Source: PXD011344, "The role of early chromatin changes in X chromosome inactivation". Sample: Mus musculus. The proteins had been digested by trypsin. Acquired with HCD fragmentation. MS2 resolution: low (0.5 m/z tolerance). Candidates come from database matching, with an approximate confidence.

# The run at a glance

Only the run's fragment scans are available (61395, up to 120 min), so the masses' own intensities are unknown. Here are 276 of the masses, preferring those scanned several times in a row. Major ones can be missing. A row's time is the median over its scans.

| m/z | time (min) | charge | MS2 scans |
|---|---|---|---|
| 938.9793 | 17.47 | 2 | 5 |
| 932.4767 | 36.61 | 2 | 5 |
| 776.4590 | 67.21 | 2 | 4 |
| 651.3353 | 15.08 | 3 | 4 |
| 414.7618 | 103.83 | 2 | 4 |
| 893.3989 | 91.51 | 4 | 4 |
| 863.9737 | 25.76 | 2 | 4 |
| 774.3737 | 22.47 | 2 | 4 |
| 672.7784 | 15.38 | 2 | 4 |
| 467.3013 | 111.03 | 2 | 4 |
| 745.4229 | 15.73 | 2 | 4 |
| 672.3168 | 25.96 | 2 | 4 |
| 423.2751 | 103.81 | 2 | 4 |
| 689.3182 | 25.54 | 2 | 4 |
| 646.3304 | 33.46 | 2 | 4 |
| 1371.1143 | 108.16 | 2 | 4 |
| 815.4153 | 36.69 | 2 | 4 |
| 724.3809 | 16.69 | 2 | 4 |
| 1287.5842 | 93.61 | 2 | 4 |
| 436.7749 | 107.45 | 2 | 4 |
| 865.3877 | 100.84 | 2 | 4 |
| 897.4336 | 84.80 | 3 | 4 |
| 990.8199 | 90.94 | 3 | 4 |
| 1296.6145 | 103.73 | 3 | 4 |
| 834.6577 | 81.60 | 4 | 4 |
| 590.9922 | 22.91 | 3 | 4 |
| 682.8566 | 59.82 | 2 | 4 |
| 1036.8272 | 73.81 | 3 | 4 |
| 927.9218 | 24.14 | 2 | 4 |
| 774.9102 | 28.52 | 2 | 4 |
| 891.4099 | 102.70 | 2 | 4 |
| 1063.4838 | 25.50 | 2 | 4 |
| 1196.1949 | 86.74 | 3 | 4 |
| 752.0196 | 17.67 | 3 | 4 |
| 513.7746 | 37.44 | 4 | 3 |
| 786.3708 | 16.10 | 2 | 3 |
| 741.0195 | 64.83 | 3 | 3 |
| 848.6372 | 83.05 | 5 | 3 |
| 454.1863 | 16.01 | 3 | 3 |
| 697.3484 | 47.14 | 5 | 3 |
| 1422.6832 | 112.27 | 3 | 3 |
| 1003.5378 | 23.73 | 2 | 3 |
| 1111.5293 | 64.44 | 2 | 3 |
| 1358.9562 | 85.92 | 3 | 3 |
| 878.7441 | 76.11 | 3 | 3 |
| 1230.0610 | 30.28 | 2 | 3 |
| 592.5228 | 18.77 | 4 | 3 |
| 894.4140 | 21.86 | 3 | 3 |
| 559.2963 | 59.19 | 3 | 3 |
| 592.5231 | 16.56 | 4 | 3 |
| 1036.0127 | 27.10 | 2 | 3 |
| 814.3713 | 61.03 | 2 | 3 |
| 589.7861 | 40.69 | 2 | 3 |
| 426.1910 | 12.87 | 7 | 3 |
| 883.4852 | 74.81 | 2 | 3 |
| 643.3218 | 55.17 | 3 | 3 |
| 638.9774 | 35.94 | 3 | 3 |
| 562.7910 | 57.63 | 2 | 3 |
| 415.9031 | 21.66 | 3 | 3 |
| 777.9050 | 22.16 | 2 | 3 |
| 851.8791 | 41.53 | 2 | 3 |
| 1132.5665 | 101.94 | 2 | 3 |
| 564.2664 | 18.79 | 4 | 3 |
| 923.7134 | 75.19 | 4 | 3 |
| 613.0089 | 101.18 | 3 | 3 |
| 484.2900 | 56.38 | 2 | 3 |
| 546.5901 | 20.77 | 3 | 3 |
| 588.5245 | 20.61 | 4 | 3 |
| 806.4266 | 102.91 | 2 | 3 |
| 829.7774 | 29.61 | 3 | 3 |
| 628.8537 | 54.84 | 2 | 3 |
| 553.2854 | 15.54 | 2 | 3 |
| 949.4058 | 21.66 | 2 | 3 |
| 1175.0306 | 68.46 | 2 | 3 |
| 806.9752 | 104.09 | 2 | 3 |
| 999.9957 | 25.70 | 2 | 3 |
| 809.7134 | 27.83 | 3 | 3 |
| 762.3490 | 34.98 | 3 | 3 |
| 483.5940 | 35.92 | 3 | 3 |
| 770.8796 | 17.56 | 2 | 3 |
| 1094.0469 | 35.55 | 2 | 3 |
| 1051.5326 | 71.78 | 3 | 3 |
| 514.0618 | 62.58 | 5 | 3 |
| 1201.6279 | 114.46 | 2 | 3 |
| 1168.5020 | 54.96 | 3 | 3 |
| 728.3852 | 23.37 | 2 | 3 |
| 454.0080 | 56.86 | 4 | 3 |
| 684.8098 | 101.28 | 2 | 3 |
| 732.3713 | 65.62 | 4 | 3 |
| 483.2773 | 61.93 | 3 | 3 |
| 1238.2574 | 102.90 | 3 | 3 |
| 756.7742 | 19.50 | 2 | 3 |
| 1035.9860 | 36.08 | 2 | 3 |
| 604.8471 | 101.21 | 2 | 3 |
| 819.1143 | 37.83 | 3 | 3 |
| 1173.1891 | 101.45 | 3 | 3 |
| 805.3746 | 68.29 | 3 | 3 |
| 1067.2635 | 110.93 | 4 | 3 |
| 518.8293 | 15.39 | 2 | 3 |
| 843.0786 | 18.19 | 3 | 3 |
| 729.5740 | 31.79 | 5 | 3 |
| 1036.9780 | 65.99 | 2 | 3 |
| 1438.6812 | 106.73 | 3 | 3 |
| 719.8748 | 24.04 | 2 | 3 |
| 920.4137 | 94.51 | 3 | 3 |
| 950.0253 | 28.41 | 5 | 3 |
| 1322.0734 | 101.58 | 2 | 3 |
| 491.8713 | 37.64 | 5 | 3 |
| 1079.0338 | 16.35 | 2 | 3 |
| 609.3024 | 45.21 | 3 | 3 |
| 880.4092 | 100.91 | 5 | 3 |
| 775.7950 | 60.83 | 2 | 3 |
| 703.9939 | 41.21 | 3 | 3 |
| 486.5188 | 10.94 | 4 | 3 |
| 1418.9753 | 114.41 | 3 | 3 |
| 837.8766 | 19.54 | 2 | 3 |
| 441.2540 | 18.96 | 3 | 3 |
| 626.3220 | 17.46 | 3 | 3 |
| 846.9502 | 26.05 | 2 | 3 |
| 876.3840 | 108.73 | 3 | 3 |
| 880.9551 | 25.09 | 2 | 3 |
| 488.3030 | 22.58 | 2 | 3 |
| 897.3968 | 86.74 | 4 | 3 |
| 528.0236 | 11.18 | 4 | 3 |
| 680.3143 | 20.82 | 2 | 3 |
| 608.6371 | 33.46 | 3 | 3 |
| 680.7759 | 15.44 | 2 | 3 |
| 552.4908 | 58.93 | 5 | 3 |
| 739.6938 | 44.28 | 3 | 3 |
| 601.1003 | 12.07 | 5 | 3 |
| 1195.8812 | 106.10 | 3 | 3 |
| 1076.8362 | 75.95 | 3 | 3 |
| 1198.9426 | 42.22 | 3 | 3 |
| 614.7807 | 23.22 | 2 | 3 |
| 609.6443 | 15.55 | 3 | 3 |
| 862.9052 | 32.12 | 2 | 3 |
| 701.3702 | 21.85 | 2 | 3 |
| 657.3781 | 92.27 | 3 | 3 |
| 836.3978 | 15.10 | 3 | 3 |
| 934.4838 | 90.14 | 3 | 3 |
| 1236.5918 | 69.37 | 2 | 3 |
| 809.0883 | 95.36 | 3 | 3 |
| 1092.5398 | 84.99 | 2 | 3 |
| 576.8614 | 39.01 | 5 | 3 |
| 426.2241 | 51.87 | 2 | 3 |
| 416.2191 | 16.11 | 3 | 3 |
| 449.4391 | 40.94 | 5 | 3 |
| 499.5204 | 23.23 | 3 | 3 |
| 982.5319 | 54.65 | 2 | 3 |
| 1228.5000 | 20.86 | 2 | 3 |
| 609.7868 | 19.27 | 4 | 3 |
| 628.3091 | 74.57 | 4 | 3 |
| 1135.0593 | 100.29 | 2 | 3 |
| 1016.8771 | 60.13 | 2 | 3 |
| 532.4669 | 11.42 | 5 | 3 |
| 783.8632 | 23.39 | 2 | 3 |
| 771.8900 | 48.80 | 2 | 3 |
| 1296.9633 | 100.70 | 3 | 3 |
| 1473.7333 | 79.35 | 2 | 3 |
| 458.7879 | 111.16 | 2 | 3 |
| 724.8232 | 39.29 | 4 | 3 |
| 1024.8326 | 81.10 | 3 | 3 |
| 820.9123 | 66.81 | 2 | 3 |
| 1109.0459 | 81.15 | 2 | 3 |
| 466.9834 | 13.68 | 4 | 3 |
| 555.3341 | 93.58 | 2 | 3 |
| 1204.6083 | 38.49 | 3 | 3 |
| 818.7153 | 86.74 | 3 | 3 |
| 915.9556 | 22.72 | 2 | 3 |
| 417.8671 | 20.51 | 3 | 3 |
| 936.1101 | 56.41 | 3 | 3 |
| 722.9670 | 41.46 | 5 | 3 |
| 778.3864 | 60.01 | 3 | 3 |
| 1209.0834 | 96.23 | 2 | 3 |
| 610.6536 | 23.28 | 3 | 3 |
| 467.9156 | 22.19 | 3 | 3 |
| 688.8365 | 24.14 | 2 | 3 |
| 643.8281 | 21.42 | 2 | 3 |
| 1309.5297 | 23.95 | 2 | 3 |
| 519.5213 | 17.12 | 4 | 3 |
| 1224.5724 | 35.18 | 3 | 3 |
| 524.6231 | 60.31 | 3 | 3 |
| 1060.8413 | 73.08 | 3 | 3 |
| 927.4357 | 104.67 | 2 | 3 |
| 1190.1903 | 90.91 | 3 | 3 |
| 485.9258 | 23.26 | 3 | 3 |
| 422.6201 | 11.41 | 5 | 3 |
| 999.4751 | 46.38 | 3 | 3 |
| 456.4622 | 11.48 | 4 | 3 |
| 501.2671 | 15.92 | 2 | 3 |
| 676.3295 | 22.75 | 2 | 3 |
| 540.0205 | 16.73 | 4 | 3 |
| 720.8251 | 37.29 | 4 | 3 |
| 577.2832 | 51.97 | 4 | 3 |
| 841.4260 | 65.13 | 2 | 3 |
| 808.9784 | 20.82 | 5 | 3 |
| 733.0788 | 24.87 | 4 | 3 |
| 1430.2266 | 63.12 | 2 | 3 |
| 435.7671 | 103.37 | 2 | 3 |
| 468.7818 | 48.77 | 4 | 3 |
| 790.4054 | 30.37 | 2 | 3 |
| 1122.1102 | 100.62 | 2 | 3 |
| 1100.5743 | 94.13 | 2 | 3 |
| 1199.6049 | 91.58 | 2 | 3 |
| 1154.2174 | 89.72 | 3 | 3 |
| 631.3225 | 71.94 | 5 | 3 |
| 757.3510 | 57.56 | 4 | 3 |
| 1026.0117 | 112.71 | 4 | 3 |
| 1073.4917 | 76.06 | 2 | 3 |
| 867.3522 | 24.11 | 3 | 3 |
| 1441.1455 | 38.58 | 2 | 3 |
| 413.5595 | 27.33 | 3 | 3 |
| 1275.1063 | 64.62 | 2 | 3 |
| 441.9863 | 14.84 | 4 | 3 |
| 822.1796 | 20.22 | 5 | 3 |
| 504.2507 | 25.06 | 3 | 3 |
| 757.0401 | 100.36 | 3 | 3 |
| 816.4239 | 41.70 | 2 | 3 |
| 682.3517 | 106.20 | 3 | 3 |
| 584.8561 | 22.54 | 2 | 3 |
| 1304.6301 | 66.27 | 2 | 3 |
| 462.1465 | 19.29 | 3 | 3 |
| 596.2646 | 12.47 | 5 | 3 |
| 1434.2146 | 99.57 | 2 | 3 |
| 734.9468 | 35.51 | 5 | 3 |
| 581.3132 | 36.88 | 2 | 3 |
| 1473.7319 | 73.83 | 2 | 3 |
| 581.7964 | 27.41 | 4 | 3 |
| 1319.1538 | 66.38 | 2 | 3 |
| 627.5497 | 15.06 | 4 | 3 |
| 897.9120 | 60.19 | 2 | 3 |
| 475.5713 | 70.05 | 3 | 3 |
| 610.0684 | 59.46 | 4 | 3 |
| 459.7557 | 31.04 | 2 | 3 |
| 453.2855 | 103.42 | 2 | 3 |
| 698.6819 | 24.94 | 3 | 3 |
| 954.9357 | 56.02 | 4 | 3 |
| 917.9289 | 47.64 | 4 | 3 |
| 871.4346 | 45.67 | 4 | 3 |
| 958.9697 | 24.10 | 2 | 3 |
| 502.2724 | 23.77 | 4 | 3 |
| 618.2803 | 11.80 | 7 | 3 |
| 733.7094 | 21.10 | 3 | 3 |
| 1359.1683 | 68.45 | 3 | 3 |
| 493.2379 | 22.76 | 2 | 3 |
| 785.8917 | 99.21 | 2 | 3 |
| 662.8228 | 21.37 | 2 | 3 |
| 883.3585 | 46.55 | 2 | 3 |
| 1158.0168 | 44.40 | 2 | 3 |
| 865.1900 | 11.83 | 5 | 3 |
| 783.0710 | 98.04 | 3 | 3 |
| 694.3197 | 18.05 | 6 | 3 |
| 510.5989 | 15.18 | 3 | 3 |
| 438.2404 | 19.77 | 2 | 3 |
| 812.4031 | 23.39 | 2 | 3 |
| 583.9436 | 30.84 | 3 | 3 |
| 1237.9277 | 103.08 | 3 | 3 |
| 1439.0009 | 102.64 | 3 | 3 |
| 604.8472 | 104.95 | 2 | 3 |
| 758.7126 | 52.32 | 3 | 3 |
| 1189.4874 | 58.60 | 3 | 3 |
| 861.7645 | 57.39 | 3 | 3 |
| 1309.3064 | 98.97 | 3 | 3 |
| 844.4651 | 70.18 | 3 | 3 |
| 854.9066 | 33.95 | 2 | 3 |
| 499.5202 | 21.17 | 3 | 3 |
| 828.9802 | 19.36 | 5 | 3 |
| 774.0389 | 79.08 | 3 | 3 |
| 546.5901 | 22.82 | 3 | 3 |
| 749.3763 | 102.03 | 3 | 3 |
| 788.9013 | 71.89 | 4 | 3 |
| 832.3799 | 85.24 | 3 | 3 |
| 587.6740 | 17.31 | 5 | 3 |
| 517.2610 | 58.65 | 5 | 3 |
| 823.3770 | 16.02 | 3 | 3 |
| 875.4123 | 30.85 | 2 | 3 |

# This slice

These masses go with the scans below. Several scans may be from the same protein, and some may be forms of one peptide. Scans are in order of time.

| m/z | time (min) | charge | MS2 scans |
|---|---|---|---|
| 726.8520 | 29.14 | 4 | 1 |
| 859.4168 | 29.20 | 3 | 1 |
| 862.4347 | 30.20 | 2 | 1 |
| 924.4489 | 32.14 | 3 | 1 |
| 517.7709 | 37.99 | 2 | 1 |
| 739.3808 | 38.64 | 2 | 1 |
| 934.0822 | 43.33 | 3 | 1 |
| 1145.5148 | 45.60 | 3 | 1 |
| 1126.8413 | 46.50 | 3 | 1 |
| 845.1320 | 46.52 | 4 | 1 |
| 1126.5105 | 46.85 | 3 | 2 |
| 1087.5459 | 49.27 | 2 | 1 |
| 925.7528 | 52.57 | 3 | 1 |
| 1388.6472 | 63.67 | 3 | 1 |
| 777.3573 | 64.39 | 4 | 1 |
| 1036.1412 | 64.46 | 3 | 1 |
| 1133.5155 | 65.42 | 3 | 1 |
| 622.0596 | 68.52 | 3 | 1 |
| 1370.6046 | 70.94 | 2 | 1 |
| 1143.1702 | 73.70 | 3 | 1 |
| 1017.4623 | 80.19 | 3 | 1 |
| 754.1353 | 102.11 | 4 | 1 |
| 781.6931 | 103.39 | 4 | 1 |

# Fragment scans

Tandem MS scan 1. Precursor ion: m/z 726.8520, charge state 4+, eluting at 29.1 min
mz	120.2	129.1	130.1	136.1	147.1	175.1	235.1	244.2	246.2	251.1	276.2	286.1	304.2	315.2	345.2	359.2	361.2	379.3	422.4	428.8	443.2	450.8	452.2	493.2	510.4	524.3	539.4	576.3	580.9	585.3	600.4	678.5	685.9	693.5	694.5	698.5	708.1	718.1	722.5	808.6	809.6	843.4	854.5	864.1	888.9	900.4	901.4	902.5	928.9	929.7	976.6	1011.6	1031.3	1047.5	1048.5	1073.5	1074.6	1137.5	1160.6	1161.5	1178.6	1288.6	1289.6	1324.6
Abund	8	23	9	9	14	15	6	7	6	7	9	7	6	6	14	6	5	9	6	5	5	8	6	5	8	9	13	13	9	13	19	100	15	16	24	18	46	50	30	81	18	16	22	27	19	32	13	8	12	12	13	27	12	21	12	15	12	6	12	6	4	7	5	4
Peak labels: [(147.1, "y1 +K"), (246.2, "y2 +V"), (359.2, "y3 +I"), (244.2, "y4²⁺ +Q"), (1324.6, "y11"), (808.6, "y14²⁺ +PHG"), (539.4, "y14³⁺"), (928.9, "y16²⁺ +LQ"), (1031.3, "y18²⁺ +GF"), (286.1, "b2 +ER"), (585.3, "b5 +PSD"), (843.4, "b7 +EE"), (422.4, "b7²⁺"), (900.4, "b8 +G"), (450.8, "b8²⁺"), (1047.5, "b9 +F"), (524.3, "b9²⁺"), (1160.6, "b10 +L"), (580.9, "b10²⁺"), (1288.6, "b11 +Q"), (693.5, "b12²⁺ +P"), (129.1, "y1-H2O"), (1178.6, "y10-NH3"), (452.2, "b4-H2O"), (722.5, "precursor-H2O⁴⁺"), (120.2, "F immonium"), (136.1, "Y immonium"), (901.4, "b8+i"), (1048.5, "b9+i"), (1161.5, "b10+i"), (1289.6, "b11+i")]
Leading candidate: ERPSDEEGFLQPHGEKSSENYQIVK isolated at M+1 - 0.98

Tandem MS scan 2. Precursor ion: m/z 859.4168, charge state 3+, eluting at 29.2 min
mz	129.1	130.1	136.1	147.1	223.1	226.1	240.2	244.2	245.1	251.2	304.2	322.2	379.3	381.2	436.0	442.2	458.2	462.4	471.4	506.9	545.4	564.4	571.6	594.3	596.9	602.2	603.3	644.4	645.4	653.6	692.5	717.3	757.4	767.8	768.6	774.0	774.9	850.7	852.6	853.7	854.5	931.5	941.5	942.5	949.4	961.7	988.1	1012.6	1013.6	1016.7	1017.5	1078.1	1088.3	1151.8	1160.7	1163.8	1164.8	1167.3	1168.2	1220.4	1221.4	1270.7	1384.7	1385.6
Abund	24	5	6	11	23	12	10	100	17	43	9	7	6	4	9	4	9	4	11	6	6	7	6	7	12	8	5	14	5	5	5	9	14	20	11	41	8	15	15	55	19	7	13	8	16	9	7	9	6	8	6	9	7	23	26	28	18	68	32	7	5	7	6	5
Peak labels: [(147.1, "y1 +K"), (244.2, "y2 +P"), (545.4, "y5 +VSD"), (717.3, "y7 +GD"), (596.9, "y11²⁺"), (1163.8, "y22²⁺"), (1220.4, "y23²⁺ +L"), (251.2, "b2 +HL"), (322.2, "b3 +A"), (594.3, "b6 +TGN"), (757.4, "b7 +Y"), (379.3, "b7²⁺"), (436.0, "b8²⁺ +L"), (941.5, "b9 +A"), (471.4, "b9²⁺"), (1012.6, "b10 +A"), (506.9, "b10²⁺"), (571.6, "b11²⁺ +E"), (1270.7, "b12 +E"), (1384.7, "b13 +N"), (1016.7, "b19²⁺"), (1167.3, "b22²⁺ +VSD"), (129.1, "y1-H2O"), (226.1, "y2-H2O"), (774.0, "y14-H2O²⁺"), (304.2, "b3-H2O"), (852.6, "b8-H2O"), (223.1, "a2"), (853.7, "precursor-H2O³⁺"), (136.1, "Y immonium"), (942.5, "b9+i"), (1013.6, "b10+i"), (1385.6, "b13+i")]
Leading candidate: HLATGNYLAAEENPSYKGDVSDPK - 0.99

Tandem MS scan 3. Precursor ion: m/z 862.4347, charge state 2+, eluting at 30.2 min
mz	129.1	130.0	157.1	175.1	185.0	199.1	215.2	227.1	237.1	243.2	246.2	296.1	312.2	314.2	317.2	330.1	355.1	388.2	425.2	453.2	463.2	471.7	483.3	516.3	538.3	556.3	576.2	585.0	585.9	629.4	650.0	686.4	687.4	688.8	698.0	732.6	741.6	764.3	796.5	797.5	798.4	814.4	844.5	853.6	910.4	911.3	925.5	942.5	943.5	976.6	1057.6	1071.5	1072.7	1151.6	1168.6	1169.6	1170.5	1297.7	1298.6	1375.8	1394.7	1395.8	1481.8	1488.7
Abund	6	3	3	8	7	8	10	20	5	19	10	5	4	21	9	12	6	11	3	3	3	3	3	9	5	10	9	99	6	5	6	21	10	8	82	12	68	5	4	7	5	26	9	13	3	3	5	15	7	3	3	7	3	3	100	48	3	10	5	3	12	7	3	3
Peak labels: [(175.1, "y1 +R"), (246.2, "y2 +A"), (317.2, "y3 +A"), (388.2, "y4 +A"), (516.3, "y5 +Q"), (629.4, "y6 +L"), (686.4, "y7 +G"), (814.4, "y8 +Q"), (942.5, "y9 +Q"), (1071.5, "y10 +E"), (1168.6, "y11 +P"), (585.0, "y11²⁺"), (1297.7, "y12 +E"), (1394.7, "y13 +P"), (698.0, "y13²⁺"), (1481.8, "y14 +S"), (741.6, "y14²⁺"), (243.2, "b2 +LE"), (330.1, "b3 +S"), (556.3, "b5 +PE"), (910.4, "b8 +PEQ"), (157.1, "y1-H2O"), (796.5, "y8-H2O"), (925.5, "y9-NH3"), (1151.6, "y11-NH3"), (688.8, "y13-H2O²⁺"), (732.6, "y14-H2O²⁺"), (312.2, "b3-H2O"), (538.3, "b5-H2O"), (764.3, "b7-H2O"), (215.2, "a2"), (853.6, "precursor-H2O²⁺"), (687.4, "y7+i"), (943.5, "y9+i"), (1072.7, "y10+i"), (1169.6, "y11+i"), (1298.6, "y12+i"), (1395.8, "y13+i")]
Leading candidate: LESPEPEQQGLQAAAR - 0.99

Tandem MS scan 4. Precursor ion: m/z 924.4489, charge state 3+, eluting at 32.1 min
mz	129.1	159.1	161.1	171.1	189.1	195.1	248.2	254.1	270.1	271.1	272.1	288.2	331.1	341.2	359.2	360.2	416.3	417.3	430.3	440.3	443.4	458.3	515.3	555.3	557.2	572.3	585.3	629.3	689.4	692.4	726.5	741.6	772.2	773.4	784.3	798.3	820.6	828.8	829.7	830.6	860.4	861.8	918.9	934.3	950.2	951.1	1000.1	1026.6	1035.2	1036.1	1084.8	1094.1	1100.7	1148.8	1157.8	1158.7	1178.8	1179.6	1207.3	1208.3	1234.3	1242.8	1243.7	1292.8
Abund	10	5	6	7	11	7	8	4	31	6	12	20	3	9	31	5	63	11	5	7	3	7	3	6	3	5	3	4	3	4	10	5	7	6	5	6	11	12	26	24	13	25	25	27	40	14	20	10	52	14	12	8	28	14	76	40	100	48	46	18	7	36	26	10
Peak labels: [(248.2, "y2 +TK"), (416.3, "y4 +PA"), (741.6, "y13²⁺"), (934.3, "y17²⁺"), (1035.2, "y19²⁺ +SD"), (1100.7, "y20²⁺ +M"), (1157.8, "y21²⁺ +N"), (1207.3, "y22²⁺ +V"), (1242.8, "y23²⁺ +A"), (861.8, "y24³⁺ +V"), (189.1, "b2 +ST"), (288.2, "b3 +V"), (359.2, "b4 +A"), (458.3, "b5 +V"), (572.3, "b6 +N"), (1178.8, "b22²⁺"), (129.1, "y1-H2O"), (1148.8, "y21-H2O²⁺"), (171.1, "b2-H2O"), (270.1, "b3-H2O"), (341.2, "b4-H2O"), (440.3, "b5-H2O"), (555.3, "b6-NH3"), (161.1, "a2"), (331.1, "a4"), (430.3, "a5"), (918.9, "precursor-H2O³⁺"), (360.2, "b4+i"), (417.3, "y4+i")]
Leading candidate: STVAVNMSDLGSQPREDREPADPATK - 0.99

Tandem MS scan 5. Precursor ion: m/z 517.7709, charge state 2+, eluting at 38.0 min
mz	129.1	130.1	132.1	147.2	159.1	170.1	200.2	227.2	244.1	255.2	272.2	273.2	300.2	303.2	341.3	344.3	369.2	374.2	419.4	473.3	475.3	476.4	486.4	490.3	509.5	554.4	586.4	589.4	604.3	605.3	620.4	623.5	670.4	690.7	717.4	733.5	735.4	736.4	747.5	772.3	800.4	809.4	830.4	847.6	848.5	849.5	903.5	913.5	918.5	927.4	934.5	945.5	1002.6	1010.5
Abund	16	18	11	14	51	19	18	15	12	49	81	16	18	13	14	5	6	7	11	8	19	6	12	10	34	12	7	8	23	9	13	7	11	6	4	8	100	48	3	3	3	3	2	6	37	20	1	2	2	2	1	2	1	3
Peak labels: [(147.2, "y1 +K"), (374.2, "y3 +QV"), (475.3, "y4 +T"), (604.3, "y5 +E"), (735.4, "y6 +M"), (848.5, "y7 +L"), (300.2, "b2 +WL"), (129.1, "y1-H2O"), (130.1, "y1-NH3"), (586.4, "y5-H2O"), (717.4, "y6-H2O"), (830.4, "y7-H2O"), (772.3, "b6-NH3"), (272.2, "a2"), (476.4, "y4+i"), (605.3, "y5+i"), (736.4, "y6+i"), (849.5, "y7+i")]
Leading candidate: WLMETQVK - 0.99

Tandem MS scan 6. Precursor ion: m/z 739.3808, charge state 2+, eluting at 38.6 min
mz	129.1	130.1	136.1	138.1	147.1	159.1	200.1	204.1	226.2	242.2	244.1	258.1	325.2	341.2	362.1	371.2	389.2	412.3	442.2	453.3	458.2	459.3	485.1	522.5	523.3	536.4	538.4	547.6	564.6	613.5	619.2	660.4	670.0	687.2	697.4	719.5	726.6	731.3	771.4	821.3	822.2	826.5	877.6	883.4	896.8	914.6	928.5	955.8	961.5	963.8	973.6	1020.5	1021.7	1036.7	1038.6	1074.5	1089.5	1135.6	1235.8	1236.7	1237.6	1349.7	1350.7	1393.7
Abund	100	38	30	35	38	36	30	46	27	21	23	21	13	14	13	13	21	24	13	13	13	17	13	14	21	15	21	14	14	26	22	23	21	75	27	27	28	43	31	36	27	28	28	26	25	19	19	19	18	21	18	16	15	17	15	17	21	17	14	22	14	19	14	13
Peak labels: [(147.1, "y1 +K"), (389.2, "y3 +LE"), (1020.5, "y8"), (1135.6, "y9 +D"), (1349.7, "y11 +DV"), (244.1, "b2 +KD"), (458.2, "b4 +VD"), (1089.5, "b9"), (129.1, "y1-H2O"), (258.1, "y2-H2O"), (371.2, "y3-H2O"), (226.2, "b2-H2O"), (325.2, "b3-H2O"), (731.3, "precursor-NH3²⁺"), (1350.7, "y11+i")]
Leading candidate: KDVDIQEFNLEK - 0.99

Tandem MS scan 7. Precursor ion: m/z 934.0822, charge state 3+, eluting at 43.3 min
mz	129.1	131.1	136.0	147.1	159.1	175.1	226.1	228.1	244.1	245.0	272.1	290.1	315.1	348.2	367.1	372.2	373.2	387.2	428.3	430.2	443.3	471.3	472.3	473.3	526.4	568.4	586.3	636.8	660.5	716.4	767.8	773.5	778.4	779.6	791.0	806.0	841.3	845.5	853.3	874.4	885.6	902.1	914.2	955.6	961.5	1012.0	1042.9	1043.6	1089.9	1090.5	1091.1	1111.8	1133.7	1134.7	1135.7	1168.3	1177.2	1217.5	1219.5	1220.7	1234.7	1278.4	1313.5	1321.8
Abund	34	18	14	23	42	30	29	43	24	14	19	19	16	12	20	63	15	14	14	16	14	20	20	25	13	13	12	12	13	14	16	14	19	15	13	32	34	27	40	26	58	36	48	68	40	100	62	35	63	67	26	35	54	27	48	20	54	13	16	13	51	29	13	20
Peak labels: [(147.1, "y1 +K"), (372.2, "y3 +PK"), (244.1, "y4²⁺ +D"), (716.4, "y6 +TQ"), (874.4, "y8 +GT"), (961.5, "y9 +S"), (1090.5, "y10 +E"), (1219.5, "y11 +E"), (791.0, "y14²⁺ +MDD"), (841.3, "y15²⁺ +T"), (955.6, "y17²⁺ +DL"), (1012.0, "y18²⁺ +I"), (1089.9, "y20²⁺ +GV"), (1133.7, "y21²⁺ +S"), (1177.2, "y22²⁺ +S"), (1234.7, "y23²⁺ +D"), (1278.4, "y24²⁺ +S"), (1321.8, "y25²⁺ +S"), (159.1, "b2 +AS"), (778.4, "b9"), (1042.9, "b21²⁺"), (129.1, "y1-H2O"), (228.1, "b3-H2O"), (315.1, "b4-H2O"), (430.2, "b5-H2O"), (131.1, "a2"), (373.2, "y3+i")]
Leading candidate: ASSSDSSGVIDLTMDDEESGTTQDPKK - 0.99

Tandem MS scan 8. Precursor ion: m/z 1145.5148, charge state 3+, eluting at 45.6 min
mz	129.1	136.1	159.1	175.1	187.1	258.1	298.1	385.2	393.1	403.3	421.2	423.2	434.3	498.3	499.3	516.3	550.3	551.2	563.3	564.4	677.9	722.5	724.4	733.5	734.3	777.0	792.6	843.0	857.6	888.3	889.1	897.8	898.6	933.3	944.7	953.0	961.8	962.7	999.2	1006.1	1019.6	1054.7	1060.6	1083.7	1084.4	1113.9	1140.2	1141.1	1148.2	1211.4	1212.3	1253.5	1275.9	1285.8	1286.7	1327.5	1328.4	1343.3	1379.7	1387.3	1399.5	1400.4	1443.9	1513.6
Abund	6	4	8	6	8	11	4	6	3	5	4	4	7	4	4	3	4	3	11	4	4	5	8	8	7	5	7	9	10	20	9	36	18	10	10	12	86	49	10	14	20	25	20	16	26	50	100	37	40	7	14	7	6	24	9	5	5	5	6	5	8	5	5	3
Peak labels: [(175.1, "y1 +R"), (434.3, "y4 +AST"), (563.3, "y5 +E"), (733.5, "y12²⁺"), (777.0, "y13²⁺ +S"), (897.8, "y16²⁺ +PSG"), (961.8, "y17²⁺ +K"), (1054.7, "y19²⁺ +AD"), (1083.7, "y28³⁺"), (187.1, "b2 +GE"), (258.1, "b3 +A"), (421.2, "b4 +Y"), (550.3, "b5 +E"), (1327.5, "b11"), (1513.6, "b13 +AD"), (888.3, "y16-H2O²⁺"), (403.3, "b4-H2O"), (393.1, "a4"), (933.3, "b17-H2O²⁺ or b17-NH3²⁺"), (136.1, "Y immonium"), (159.1, "W immonium"), (564.4, "y5+i"), (1328.4, "b11+i")]
Leading candidate: GEAYENSDFKWADKPSGSPSFWNRDEASTR - 0.99

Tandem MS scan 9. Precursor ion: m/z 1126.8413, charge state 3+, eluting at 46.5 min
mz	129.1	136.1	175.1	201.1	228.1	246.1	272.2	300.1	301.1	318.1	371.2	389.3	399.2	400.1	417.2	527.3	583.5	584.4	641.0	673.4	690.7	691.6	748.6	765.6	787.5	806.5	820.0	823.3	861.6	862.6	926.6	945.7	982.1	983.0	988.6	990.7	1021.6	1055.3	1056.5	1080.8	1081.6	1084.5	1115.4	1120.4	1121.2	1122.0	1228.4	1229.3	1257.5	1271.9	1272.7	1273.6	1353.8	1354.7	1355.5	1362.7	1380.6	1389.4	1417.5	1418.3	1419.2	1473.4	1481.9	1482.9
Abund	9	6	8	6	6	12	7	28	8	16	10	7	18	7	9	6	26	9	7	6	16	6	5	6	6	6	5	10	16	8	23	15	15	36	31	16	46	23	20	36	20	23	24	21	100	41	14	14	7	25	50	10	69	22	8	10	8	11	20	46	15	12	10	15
Peak labels: [(175.1, "y1 +R"), (246.1, "y2 +A"), (1380.6, "y11"), (748.6, "y12²⁺ +D"), (990.7, "y17²⁺"), (1120.4, "y19²⁺ +EM"), (1228.4, "y21²⁺ +SE"), (1353.8, "y23²⁺ +YS"), (1389.4, "y24²⁺ +A"), (1417.5, "y25²⁺ +G"), (945.7, "y25³⁺"), (1481.9, "y26²⁺ +Q"), (988.6, "y26³⁺"), (1021.6, "y27³⁺ +V"), (318.1, "b3 +EST"), (417.2, "b4 +V"), (673.4, "b7 +QGA"), (228.1, "y2-H2O"), (1362.7, "y11-H2O"), (300.1, "b3-H2O"), (399.2, "b4-H2O"), (527.3, "b5-H2O"), (820.0, "b15-H2O²⁺"), (389.3, "a4"), (926.6, "y16²⁺ or y24³⁺"), (136.1, "Y immonium"), (400.1, "b4-H2O+i")]
Leading candidate: ESTVQGAYSSEEMKEGGIDVDTFQ(deam)EREEAR - 0.80

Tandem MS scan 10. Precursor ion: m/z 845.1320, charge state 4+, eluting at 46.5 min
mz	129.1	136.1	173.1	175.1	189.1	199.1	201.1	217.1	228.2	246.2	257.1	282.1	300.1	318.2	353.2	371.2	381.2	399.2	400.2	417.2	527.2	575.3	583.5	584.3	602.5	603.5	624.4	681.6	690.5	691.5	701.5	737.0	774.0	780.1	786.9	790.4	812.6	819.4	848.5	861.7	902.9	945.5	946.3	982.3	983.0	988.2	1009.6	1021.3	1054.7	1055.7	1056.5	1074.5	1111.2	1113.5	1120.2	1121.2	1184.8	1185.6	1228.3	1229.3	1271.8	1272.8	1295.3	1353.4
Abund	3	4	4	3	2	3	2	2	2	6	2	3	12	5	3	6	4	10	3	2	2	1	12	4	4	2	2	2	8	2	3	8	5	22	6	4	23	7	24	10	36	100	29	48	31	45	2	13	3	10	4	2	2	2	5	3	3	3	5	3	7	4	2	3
Peak labels: [(175.1, "y1 +R"), (246.2, "y2 +A"), (583.5, "y9²⁺"), (690.5, "y11²⁺ +VD"), (861.7, "y15²⁺"), (1055.7, "y18²⁺ +MKE"), (1120.2, "y19²⁺ +E"), (1184.8, "y20²⁺ +E"), (1228.3, "y21²⁺ +S"), (1271.8, "y22²⁺ +S"), (1353.4, "y23²⁺ +Y"), (945.5, "y25³⁺ +GA"), (988.2, "y26³⁺ +Q"), (1021.3, "y27³⁺ +V"), (217.1, "b2 +ES"), (318.2, "b3 +T"), (417.2, "b4 +V"), (602.5, "b6 +QG"), (1295.3, "b24²⁺"), (228.2, "y2-H2O"), (199.1, "b2-H2O"), (300.1, "b3-H2O"), (399.2, "b4-H2O"), (848.5, "b16-H2O²⁺ or y22³⁺"), (136.1, "Y immonium"), (400.2, "b4-H2O+i"), (603.5, "b6+i")]
Leading candidate: ESTVQGAYSSEEMKEGGIDVDTFQEREEAR - 0.99

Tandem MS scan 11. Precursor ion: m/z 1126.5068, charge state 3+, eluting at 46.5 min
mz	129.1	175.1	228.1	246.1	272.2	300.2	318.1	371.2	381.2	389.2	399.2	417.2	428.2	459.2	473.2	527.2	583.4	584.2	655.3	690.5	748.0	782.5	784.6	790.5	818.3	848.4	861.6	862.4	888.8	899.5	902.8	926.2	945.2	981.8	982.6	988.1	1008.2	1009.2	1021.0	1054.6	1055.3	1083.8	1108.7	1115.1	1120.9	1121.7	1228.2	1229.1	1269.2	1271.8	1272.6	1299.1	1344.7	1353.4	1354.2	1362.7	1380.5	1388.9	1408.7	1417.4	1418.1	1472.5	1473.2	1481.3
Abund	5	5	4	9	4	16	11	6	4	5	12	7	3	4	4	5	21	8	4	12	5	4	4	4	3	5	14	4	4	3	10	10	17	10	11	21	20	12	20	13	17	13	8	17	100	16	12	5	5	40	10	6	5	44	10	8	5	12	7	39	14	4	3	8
The same neutral mass as scan 10, at another charge and at about the same time. The peaks in common include scan 10's y15²⁺, y18²⁺, y21²⁺, y22²⁺, y23²⁺, y25³⁺, y26³⁺ and y27³⁺.
Peak labels: [(175.1, "y1 +R"), (246.1, "y2 +A"), (459.2, "y7²⁺"), (583.4, "y9²⁺ +TF"), (690.5, "y11²⁺ +VD"), (748.0, "y12²⁺ +D"), (861.6, "y15²⁺ +GGI"), (1055.3, "y18²⁺ +MKE"), (1228.2, "y21²⁺ +SEE"), (1271.8, "y22²⁺ +S"), (1353.4, "y23²⁺ +Y"), (902.8, "y23³⁺"), (1388.9, "y24²⁺ +A"), (1417.4, "y25²⁺ +G"), (945.2, "y25³⁺"), (1481.3, "y26²⁺ +Q"), (988.1, "y26³⁺"), (1021.0, "y27³⁺ +V"), (1054.6, "y28³⁺ +T"), (1083.8, "y29³⁺ +S"), (318.1, "b3 +EST"), (417.2, "b4 +V"), (228.1, "y2-H2O"), (899.5, "y7-H2O"), (1362.7, "y11-NH3"), (300.2, "b3-H2O"), (399.2, "b4-H2O"), (527.2, "b5-H2O"), (655.3, "b7-H2O"), (818.3, "b8-H2O"), (389.2, "a4"), (926.2, "y16²⁺ or y24³⁺"), (1120.9, "precursor-H2O³⁺")]
Leading candidate: ESTVQGAYSSEEMKEGGIDVDTFQEREEAR - 0.99

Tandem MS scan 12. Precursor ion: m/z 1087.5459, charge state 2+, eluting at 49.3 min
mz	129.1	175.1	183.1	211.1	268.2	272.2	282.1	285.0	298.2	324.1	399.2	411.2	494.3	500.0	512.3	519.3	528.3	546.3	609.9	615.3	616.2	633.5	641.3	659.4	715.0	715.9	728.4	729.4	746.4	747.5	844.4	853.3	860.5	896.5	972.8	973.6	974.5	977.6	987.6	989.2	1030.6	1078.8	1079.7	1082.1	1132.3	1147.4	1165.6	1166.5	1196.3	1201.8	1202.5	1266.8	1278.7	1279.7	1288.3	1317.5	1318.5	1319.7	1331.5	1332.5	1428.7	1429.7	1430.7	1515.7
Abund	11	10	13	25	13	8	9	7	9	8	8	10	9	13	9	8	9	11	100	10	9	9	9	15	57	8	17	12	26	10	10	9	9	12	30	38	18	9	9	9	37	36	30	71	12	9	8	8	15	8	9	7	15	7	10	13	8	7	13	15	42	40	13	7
Peak labels: [(175.1, "y1 +R"), (272.2, "y2 +P"), (860.5, "y8"), (1147.4, "y11 +SAE"), (1331.5, "y13 +PS"), (1428.7, "y14 +P"), (715.0, "y14²⁺"), (1515.7, "y15 +S"), (211.1, "b2 +IP"), (324.1, "b3 +I"), (411.2, "b4 +S"), (512.3, "b5 +T"), (659.4, "b6 +F"), (746.4, "b7 +S"), (973.6, "y19-H2O²⁺"), (494.3, "b5-H2O"), (641.3, "b6-H2O"), (728.4, "b7-H2O"), (183.1, "a2"), (1078.8, "precursor-H2O²⁺"), (747.5, "b7+i"), (1429.7, "y14+i")]
Leading candidate: IPISTFSPPSSAEQNSSATPR - 0.90

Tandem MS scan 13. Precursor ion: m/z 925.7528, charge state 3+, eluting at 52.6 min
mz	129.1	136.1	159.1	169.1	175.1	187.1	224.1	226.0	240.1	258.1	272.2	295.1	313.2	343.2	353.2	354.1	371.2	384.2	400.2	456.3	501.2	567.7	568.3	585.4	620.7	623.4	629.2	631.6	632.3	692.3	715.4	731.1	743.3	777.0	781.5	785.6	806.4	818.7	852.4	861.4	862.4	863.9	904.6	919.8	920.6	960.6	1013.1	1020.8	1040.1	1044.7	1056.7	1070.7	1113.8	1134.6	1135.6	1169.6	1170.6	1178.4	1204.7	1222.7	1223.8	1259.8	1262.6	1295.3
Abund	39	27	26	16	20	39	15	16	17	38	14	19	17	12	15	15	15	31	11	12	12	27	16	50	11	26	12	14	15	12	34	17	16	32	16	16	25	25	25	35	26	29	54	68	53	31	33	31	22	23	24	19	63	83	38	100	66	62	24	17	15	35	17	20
Against scan 8, the neutral mass is about 659.29 Da lighter. The peaks in common include that scan's b2, b3 and y1. Shifted by that mass, divided by the ion's charge: scan 8's y16²⁺ to 567.7 (y10²⁺ here), y28³⁺ to 863.9 (y22³⁺ here).
Peak labels: [(175.1, "y1 +R"), (806.4, "y6"), (1134.6, "y10"), (567.7, "y10²⁺"), (1262.6, "y11 +K"), (1013.1, "y17²⁺"), (1056.7, "y18²⁺ +S"), (1113.8, "y19²⁺ +N"), (1178.4, "y20²⁺ +E"), (1259.8, "y21²⁺ +Y"), (1295.3, "y22²⁺ +A"), (863.9, "y22³⁺"), (187.1, "b2 +GE"), (258.1, "b3 +A"), (272.2, "y2-NH3"), (692.3, "y5-NH3"), (169.1, "b2-H2O"), (240.1, "b3-H2O"), (904.6, "b16-H2O²⁺"), (919.8, "precursor-H2O³⁺"), (136.1, "Y immonium"), (159.1, "W immonium"), (1135.6, "y10+i")]
Leading candidate: GEAYENSDFKWADKPSGSPSFWNR - 0.90

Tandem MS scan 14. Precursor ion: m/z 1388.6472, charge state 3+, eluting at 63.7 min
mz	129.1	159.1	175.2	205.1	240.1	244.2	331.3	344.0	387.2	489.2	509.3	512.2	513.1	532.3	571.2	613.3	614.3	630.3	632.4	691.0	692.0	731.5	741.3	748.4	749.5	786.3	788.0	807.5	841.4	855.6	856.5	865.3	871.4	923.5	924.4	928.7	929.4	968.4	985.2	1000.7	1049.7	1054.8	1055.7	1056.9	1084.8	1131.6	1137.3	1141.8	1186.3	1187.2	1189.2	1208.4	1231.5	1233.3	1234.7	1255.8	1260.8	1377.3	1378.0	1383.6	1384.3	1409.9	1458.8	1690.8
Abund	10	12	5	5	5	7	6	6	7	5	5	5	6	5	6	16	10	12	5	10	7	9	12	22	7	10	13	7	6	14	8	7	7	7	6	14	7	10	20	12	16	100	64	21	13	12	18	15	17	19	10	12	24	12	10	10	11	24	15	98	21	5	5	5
Peak labels: [(630.3, "y6"), (786.3, "y7 +R"), (923.5, "y8 +H"), (691.0, "y12²⁺"), (748.4, "y13²⁺ +D"), (871.4, "y15²⁺ +MD"), (928.7, "y16²⁺ +N"), (985.2, "y17²⁺ +I"), (1255.8, "y22²⁺"), (387.2, "b3 +EAW"), (632.4, "b11²⁺"), (129.1, "y1-H2O"), (613.3, "y6-NH3"), (1383.6, "b24-H2O²⁺"), (159.1, "W immonium")]
Leading candidate: EAWTNKGPSYEDLYTQNVVINMDDQDDVHRPSLEGK - 0.90

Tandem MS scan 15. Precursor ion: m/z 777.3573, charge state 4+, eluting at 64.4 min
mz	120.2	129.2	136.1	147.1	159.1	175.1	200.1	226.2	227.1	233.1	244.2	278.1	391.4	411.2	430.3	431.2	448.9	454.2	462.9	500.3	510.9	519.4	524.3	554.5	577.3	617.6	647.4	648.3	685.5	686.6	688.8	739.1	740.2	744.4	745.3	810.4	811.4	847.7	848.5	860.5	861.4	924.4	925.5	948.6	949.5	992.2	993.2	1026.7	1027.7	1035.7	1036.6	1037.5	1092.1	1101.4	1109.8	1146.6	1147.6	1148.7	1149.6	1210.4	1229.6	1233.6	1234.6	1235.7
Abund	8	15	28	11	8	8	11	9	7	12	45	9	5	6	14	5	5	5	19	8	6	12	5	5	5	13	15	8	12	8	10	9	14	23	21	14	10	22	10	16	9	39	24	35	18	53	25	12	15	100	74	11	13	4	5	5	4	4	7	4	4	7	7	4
Peak labels: [(147.1, "y1 +K"), (244.2, "y2 +P"), (430.3, "y3 +W"), (577.3, "y4 +F"), (860.5, "y6 +PW"), (1146.6, "y9 +GKT"), (1233.6, "y10 +S"), (617.6, "y10²⁺"), (847.7, "y14²⁺"), (948.6, "y16²⁺ +SD"), (992.2, "y17²⁺ +S"), (1035.7, "y18²⁺ +S"), (1092.1, "y19²⁺ +I"), (500.3, "b4"), (647.4, "b5 +F"), (810.4, "b6 +Y"), (924.4, "b7 +N"), (462.9, "b7²⁺"), (519.4, "b8²⁺ +I"), (129.2, "y1-H2O"), (1026.7, "y18-H2O²⁺"), (226.2, "y2-H2O or b2-NH3"), (120.2, "F immonium"), (136.1, "Y immonium"), (159.1, "W immonium"), (431.2, "y3+i"), (648.3, "b5+i"), (811.4, "b6+i"), (861.4, "y6+i"), (925.5, "b7+i"), (1147.6, "y9+i"), (1234.6, "y10+i")]
Leading candidate: NKQEFYNISSSDSEDESGKTPWFWPK - 0.99

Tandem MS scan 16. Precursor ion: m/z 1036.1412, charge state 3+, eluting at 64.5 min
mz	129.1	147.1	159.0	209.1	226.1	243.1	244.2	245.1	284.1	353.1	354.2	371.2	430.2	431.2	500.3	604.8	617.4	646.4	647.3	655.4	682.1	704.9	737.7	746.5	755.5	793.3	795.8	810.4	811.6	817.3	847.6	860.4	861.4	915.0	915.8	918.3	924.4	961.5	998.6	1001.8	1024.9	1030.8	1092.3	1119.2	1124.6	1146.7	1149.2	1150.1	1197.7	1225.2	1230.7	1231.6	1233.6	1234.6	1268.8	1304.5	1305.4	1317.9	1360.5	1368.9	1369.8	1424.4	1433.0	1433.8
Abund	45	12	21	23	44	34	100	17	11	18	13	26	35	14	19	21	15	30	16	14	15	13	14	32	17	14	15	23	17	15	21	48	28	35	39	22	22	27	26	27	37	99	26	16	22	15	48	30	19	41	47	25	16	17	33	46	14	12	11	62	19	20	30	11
Same neutral mass as scan 15, in a different charge state and at about the same time. Shared peaks include that scan's y2, y3, y6, y9, y10, y10²⁺, y14²⁺ and y19²⁺.
Peak labels: [(147.1, "y1 +K"), (244.2, "y2 +P"), (430.2, "y3 +W"), (860.4, "y6 +PWF"), (961.5, "y7 +T"), (1146.7, "y9 +GK"), (1233.6, "y10 +S"), (617.4, "y10²⁺"), (682.1, "y11²⁺ +E"), (847.6, "y14²⁺ +SED"), (1092.3, "y19²⁺"), (1149.2, "y20²⁺ +N"), (1230.7, "y21²⁺ +Y"), (1304.5, "y22²⁺ +F"), (1368.9, "y23²⁺ +E"), (1433.0, "y24²⁺ +Q"), (243.1, "b2 +NK"), (371.2, "b3 +Q"), (500.3, "b4 +E"), (810.4, "b6 +FY"), (924.4, "b7 +N"), (1124.6, "b9 +IS"), (129.1, "y1-H2O"), (353.1, "b3-H2O"), (793.3, "b6-NH3"), (226.1, "y2-H2O or b2-NH3"), (159.0, "W immonium"), (431.2, "y3+i"), (861.4, "y6+i")]
Leading candidate: NKQEFYNISSSDSEDESGKTPWFWPK - 0.99

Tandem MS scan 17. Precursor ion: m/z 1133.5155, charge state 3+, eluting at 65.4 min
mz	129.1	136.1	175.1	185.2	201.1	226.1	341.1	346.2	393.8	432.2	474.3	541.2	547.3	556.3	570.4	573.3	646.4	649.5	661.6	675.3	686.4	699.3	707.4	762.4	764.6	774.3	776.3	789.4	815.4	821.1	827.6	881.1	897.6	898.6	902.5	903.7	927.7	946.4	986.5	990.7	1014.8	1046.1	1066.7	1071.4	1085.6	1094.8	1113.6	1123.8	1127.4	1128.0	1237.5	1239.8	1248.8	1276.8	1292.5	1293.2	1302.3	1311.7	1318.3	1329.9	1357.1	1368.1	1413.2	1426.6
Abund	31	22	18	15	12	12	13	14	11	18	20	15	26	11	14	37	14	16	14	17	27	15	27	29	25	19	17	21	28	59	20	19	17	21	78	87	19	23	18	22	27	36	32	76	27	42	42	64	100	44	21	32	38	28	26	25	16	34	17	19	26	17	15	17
Peak labels: [(175.1, "y1 +R"), (346.2, "y3 +NG"), (474.3, "y4 +Q"), (573.3, "y5 +V"), (686.4, "y6 +I"), (902.5, "y8 +SE"), (1237.5, "y11 +DGY"), (1426.6, "y28²⁺"), (432.2, "b4"), (547.3, "b5 +D"), (675.3, "b7 +GA"), (776.3, "b8 +T"), (764.6, "b16²⁺"), (1248.8, "b25²⁺"), (1292.5, "b26²⁺ +S"), (1357.1, "b27²⁺ +E"), (556.3, "y5-NH3"), (815.4, "y7 or b9-H2O"), (1127.4, "precursor-H2O³⁺"), (136.1, "Y immonium")]
Leading candidate: STKDDGATGPRPSGTVSCPICMDGYSEIVQNGR - 0.90

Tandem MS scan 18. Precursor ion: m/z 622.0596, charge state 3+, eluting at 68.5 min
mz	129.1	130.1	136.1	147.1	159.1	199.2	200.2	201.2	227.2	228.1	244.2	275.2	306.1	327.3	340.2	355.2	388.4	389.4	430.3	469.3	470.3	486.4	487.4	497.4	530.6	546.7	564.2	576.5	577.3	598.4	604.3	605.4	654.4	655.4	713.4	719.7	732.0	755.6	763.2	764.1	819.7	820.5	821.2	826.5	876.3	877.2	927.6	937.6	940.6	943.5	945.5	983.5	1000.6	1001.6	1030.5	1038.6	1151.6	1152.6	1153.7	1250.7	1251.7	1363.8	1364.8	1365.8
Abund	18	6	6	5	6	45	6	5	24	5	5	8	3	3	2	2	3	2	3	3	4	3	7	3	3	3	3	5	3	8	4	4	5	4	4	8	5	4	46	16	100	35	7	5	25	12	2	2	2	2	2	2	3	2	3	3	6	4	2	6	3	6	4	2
Peak labels: [(147.1, "y1 +K"), (275.2, "y2 +K"), (388.4, "y3 +I"), (487.4, "y4 +V"), (943.5, "y8"), (719.7, "y12²⁺"), (763.2, "y13²⁺ +S"), (819.7, "y14²⁺ +I"), (876.3, "y15²⁺ +L"), (227.2, "b2 +IL"), (340.2, "b3 +I"), (129.1, "y1-H2O"), (469.3, "y4-H2O"), (470.3, "y4-NH3"), (199.2, "a2")]
Leading candidate: ILISLRPQELVDVIKK - 0.99

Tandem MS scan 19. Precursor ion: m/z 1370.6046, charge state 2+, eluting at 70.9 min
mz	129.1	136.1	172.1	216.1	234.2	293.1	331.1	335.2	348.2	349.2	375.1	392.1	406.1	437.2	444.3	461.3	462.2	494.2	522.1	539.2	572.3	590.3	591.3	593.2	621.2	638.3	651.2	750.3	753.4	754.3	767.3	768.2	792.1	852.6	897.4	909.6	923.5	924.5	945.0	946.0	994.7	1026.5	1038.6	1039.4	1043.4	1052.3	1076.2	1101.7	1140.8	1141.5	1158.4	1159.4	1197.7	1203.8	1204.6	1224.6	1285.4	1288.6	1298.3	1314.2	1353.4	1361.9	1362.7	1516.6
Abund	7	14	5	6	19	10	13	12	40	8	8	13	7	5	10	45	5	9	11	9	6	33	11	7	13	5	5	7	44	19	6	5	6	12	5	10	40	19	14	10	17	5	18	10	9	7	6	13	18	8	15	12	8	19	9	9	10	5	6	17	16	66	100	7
Peak labels: [(234.2, "y2 +SK"), (348.2, "y3 +N"), (461.3, "y4 +L"), (590.3, "y5 +E"), (753.4, "y6 +Y"), (852.6, "y7 +V"), (923.5, "y8 +A"), (1038.6, "y9 +D"), (1224.6, "y11 +AD"), (792.1, "y14²⁺ +SRD"), (1052.3, "y18²⁺"), (1101.7, "y19²⁺ +V"), (1203.8, "y21²⁺ +GF"), (1285.4, "y22²⁺ +Y"), (172.1, "b2 +NG"), (335.2, "b3 +Y"), (392.1, "b4 +G"), (539.2, "b5 +F"), (638.3, "b6 +V"), (767.3, "b7 +E"), (1043.4, "b9 +FE"), (1158.4, "b10 +D"), (1516.6, "b13 +SRD"), (909.6, "b16²⁺ +ADD"), (945.0, "b17²⁺ +A"), (994.7, "b18²⁺ +V"), (1076.2, "b19²⁺ +Y"), (129.1, "y1-H2O"), (216.1, "y2-H2O"), (331.1, "y3-NH3"), (444.3, "y4-NH3"), (572.3, "y5-H2O"), (375.1, "b4-NH3"), (522.1, "b5-NH3"), (621.2, "b6-NH3"), (750.3, "b7-NH3"), (897.4, "b8-NH3"), (1026.5, "b9-NH3"), (1141.5, "b10-NH3"), (1361.9, "precursor-H2O²⁺"), (136.1, "Y immonium"), (462.2, "y4+i"), (591.3, "y5+i"), (754.3, "y6+i"), (924.5, "y8+i"), (1039.4, "y9+i"), (1159.4, "b10+i")]
Leading candidate: NGYGFVEFEDSRDADDAVYELNSK - 0.99

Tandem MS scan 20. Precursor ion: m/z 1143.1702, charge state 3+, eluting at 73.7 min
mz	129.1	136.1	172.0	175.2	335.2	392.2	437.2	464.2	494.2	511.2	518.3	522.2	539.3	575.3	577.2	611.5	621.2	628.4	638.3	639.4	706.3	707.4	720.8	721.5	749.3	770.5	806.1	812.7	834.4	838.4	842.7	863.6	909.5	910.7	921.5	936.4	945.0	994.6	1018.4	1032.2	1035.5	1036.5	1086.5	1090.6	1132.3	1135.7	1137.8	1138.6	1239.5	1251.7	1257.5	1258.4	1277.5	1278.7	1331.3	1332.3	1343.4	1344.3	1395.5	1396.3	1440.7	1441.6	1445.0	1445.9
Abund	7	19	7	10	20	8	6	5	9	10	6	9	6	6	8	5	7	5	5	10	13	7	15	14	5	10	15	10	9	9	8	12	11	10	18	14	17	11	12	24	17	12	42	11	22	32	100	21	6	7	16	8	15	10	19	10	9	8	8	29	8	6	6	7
Against scan 19, this peptide measures about 687.29 Da heavier. The peaks in common include that scan's b2, b3, b4, b5, b6, b16²⁺, b17²⁺ and b18²⁺. Moved by the same mass, divided by the ion's charge: that scan's y2 to 921.5 (y8 here), y3 to 1035.5 (y9 here), y5 to 1277.5 (y11 here), y6 to 1440.7 (y12 here), y14²⁺ to 1135.7 (y20²⁺ here).
Peak labels: [(175.2, "y1 +R"), (464.2, "y4 +CGE"), (577.2, "y5 +L"), (706.3, "y6 +E"), (834.4, "y7 +K"), (921.5, "y8 +S"), (1035.5, "y9 +N"), (518.3, "y9²⁺"), (1277.5, "y11 +EL"), (639.4, "y11²⁺"), (1440.7, "y12 +Y"), (720.8, "y12²⁺"), (770.5, "y13²⁺ +V"), (806.1, "y14²⁺ +A"), (863.6, "y15²⁺ +D"), (1135.7, "y20²⁺"), (1257.5, "y22²⁺ +ED"), (1331.3, "y23²⁺ +F"), (1395.5, "y24²⁺ +E"), (1445.0, "y25²⁺ +V"), (1032.2, "y27³⁺ +GF"), (1086.5, "y28³⁺ +Y"), (172.0, "b2 +NG"), (335.2, "b3 +Y"), (392.2, "b4 +G"), (539.3, "b5 +F"), (638.3, "b6 +V"), (909.5, "b16²⁺"), (945.0, "b17²⁺ +A"), (994.6, "b18²⁺ +V"), (1018.4, "y9-NH3"), (621.2, "b6-NH3"), (749.3, "b7-H2O"), (511.2, "a5"), (522.2, "b5-NH3 or b9²⁺"), (136.1, "Y immonium"), (707.4, "y6+i"), (1036.5, "y9+i"), (1278.7, "y11+i"), (1441.6, "y12+i")]
Leading candidate: NGYGFVEFEDSRDADDAVYELNSKELCGER - 0.99

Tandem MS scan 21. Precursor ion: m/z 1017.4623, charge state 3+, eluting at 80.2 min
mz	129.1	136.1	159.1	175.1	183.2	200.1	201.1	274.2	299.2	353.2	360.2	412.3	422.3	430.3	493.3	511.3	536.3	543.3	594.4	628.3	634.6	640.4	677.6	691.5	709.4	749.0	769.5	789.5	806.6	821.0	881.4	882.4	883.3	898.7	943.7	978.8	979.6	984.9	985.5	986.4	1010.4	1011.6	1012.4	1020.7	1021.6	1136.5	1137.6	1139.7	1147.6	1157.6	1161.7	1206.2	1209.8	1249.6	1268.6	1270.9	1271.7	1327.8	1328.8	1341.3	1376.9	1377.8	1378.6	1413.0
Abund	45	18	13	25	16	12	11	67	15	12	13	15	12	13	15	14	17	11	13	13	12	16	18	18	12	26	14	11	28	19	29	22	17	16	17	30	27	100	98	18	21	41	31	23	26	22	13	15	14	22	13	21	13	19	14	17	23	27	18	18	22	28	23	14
Peak labels: [(175.1, "y1 +R"), (274.2, "y2 +V"), (536.3, "y4 +FD"), (881.4, "y7 +TED"), (1010.4, "y8 +E"), (1157.6, "y9 +F"), (200.1, "b2 +KA"), (299.2, "b3 +V"), (412.3, "b4 +L"), (543.3, "b5 +M"), (1139.7, "b10"), (1268.6, "b11 +E"), (691.5, "b12²⁺ +L"), (749.0, "b13²⁺ +D"), (806.6, "b14²⁺ +D"), (1327.8, "y22-H3PO4²⁺"), (183.2, "b2-NH3"), (898.7, "b16-H3PO4²⁺"), (984.9, "precursor-H3PO4³⁺"), (1011.6, "precursor-H2O³⁺")]
Leading candidate: KAVLMIRTPEELDDS(ph)DFETEDFDVR - 0.95

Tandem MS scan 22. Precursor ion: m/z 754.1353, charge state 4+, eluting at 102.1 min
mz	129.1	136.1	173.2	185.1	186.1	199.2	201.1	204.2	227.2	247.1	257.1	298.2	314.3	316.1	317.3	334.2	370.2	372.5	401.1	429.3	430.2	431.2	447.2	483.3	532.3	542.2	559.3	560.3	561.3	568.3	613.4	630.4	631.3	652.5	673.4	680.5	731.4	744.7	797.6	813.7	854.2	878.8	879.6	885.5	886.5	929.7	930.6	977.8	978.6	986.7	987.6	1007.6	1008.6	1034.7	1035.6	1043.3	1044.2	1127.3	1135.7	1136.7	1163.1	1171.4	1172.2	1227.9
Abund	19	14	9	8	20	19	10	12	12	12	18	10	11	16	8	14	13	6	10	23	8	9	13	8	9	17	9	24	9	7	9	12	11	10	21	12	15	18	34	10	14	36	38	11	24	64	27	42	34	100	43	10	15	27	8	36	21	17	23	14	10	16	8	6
Peak labels: [(204.2, "y2 +GK"), (559.3, "y5 +QNL"), (630.4, "y6 +A"), (731.4, "y7 +T"), (1007.6, "y9 +EF"), (568.3, "y10²⁺ +K"), (797.6, "y14²⁺"), (986.7, "y17²⁺ +NTY"), (1043.3, "y18²⁺ +I"), (1171.4, "y21²⁺ +AGQ"), (1227.9, "y22²⁺ +I"), (247.1, "b2 +MD"), (334.2, "b3 +S"), (447.2, "b4 +L"), (560.3, "b5 +L"), (673.4, "b6 +I"), (744.7, "b7 +A"), (129.1, "y1-H2O"), (613.4, "y6-NH3"), (977.8, "y17-H2O²⁺"), (429.3, "b4-H2O"), (316.1, "y6²⁺ or b3-H2O"), (532.3, "y14³⁺ or a5"), (878.8, "y8 or y15²⁺"), (929.7, "b9 or y16²⁺"), (1135.7, "y10 or y20²⁺"), (136.1, "Y immonium"), (430.2, "b4-H2O+i"), (561.3, "b5+i")]
Leading candidate: MDSLLIAGQINTYCQNIKEFTAQNLGK - 0.99

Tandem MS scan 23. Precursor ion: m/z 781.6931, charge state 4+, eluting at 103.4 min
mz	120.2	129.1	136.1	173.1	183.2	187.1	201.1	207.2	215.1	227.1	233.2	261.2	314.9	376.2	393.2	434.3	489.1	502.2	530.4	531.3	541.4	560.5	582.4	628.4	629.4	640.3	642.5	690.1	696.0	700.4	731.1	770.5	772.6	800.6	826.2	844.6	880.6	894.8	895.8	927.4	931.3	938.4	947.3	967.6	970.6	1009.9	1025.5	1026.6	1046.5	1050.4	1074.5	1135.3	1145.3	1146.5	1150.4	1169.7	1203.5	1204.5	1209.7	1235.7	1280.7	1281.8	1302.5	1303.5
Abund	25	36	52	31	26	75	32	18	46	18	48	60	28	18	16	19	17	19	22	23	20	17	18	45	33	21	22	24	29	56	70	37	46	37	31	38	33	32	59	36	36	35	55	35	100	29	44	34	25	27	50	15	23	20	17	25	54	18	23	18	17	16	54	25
Peak labels: [(261.2, "y2 +NK"), (502.2, "y5 +GPS"), (1046.5, "y10"), (1145.3, "y11 +V"), (731.1, "y14²⁺ +TTL"), (844.6, "y16²⁺ +QV"), (894.8, "y17²⁺ +T"), (215.1, "b2 +TL"), (1025.5, "b9"), (1235.7, "b11 +PL"), (1203.5, "b22²⁺"), (129.1, "y1-H2O"), (187.1, "a2"), (700.4, "y20³⁺ or y7-NH3"), (1026.6, "b9+i"), (1146.5, "y11+i")]
Leading candidate: TLAVERLLEPLVTQVTTLVNTNSKGPSNK isolated at M+1 - 0.90

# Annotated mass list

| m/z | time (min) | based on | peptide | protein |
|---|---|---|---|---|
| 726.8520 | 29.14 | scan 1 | ERPSDEEGFLQPHGEKSSENYQIVK isolated at M+1 | Itpr3 |
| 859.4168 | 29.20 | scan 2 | HLATGNYLAAEENPSYKGDVSDPK | Itpr3 |
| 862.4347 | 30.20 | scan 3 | LESPEPEQQGLQAAAR | Pimreg |
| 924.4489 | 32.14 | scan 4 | STVAVNMSDLGSQPREDREPADPATK | Itpr3 |
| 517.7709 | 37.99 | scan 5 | WLMETQVK | Pimreg |
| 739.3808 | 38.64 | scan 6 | KDVDIQEFNLEK | Fsaf1 |
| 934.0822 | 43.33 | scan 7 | ASSSDSSGVIDLTMDDEESGTTQDPKK | Atf7ip |
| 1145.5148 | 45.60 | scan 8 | GEAYENSDFKWADKPSGSPSFWNRDEASTR | Gprasp1 |
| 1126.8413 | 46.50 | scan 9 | ESTVQGAYSSEEMKEGGIDVDTFQ(deam)EREEAR (uncertain) | Gtf2e1, if the peptide is right |
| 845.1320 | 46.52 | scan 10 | ESTVQGAYSSEEMKEGGIDVDTFQEREEAR | Gtf2e1 |
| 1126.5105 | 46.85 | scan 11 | ESTVQGAYSSEEMKEGGIDVDTFQEREEAR | Gtf2e1 |
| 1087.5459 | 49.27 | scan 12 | IPISTFSPPSSAEQNSSATPR | Atf7ip |
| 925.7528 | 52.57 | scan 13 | GEAYENSDFKWADKPSGSPSFWNR | Gprasp1 |
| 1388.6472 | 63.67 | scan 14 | EAWTNKGPSYEDLYTQNVVINMDDQDDVHRPSLEGK | Gtf2e1 |
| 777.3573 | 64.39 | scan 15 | NKQEFYNISSSDSEDESGKTPWFWPK | Gprasp1 |
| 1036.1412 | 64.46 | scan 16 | NKQEFYNISSSDSEDESGKTPWFWPK | Gprasp1 |
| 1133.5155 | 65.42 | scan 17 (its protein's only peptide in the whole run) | STKDDGATGPRPSGTVSCPICMDGYSEIVQNGR | Rnf4 (rests on one peptide) |
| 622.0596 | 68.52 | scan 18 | ILISLRPQELVDVIKK | Itpr3 |
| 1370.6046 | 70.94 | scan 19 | NGYGFVEFEDSRDADDAVYELNSK | Srsf6 |
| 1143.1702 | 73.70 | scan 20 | NGYGFVEFEDSRDADDAVYELNSKELCGER | Srsf6 |
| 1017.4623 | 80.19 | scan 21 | KAVLMIRTPEELDDS(ph)DFETEDFDVR | Ctnna1 |
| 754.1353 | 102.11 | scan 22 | MDSLLIAGQINTYCQNIKEFTAQNLGK | Eif3h |
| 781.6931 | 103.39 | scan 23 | TLAVERLLEPLVTQVTTLVNTNSKGPSNK isolated at M+1 | Ctnna1 |

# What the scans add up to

- Scans 1, 2, 4 and 18: 4 peptides of Inositol 1,4,5-trisphosphate-gated calcium channel ITPR3 (Itpr3, P70227). These scans cover residues 308-331, 1149-1173, 1802-1827 and 2015-2030 of its 2670 residues.
- Scans 3 and 5: 2 peptides of Protein PIMREG (Pimreg, Q8BFY7). These scans cover residues 70-85 and 108-115 of its 231 residues.
- Scans 7 and 12: 2 peptides of Activating transcription factor 7-interacting protein 1 (Atf7ip, Q7TT18). These scans cover residues 945-965 and 994-1020 of its 1306 residues.
- Scans 8, 13, 15 and 16: 3 peptides of G-protein coupled receptor-associated sorting protein 1 (Gprasp1, Q5U4C1). These scans cover residues 181-210 and 239-264 of its 1347 residues.
- Scans 10, 11 and 14: 2 peptides of General transcription factor IIE subunit 1 (Gtf2e1, Q9D0D5). These scans cover residues 237-272 and 283-312 of its 440 residues. Scan 9 may belong here too.
- Scans 19 and 20: 2 peptides of Serine/arginine-rich splicing factor 6 (Srsf6, Q3TWW8). These scans cover residues 35-64 of its 339 residues.
- Scans 21 and 23: 2 peptides of Catenin alpha-1 (Ctnna1, P26231). These scans cover residues 22-50 and 627-651 of its 906 residues.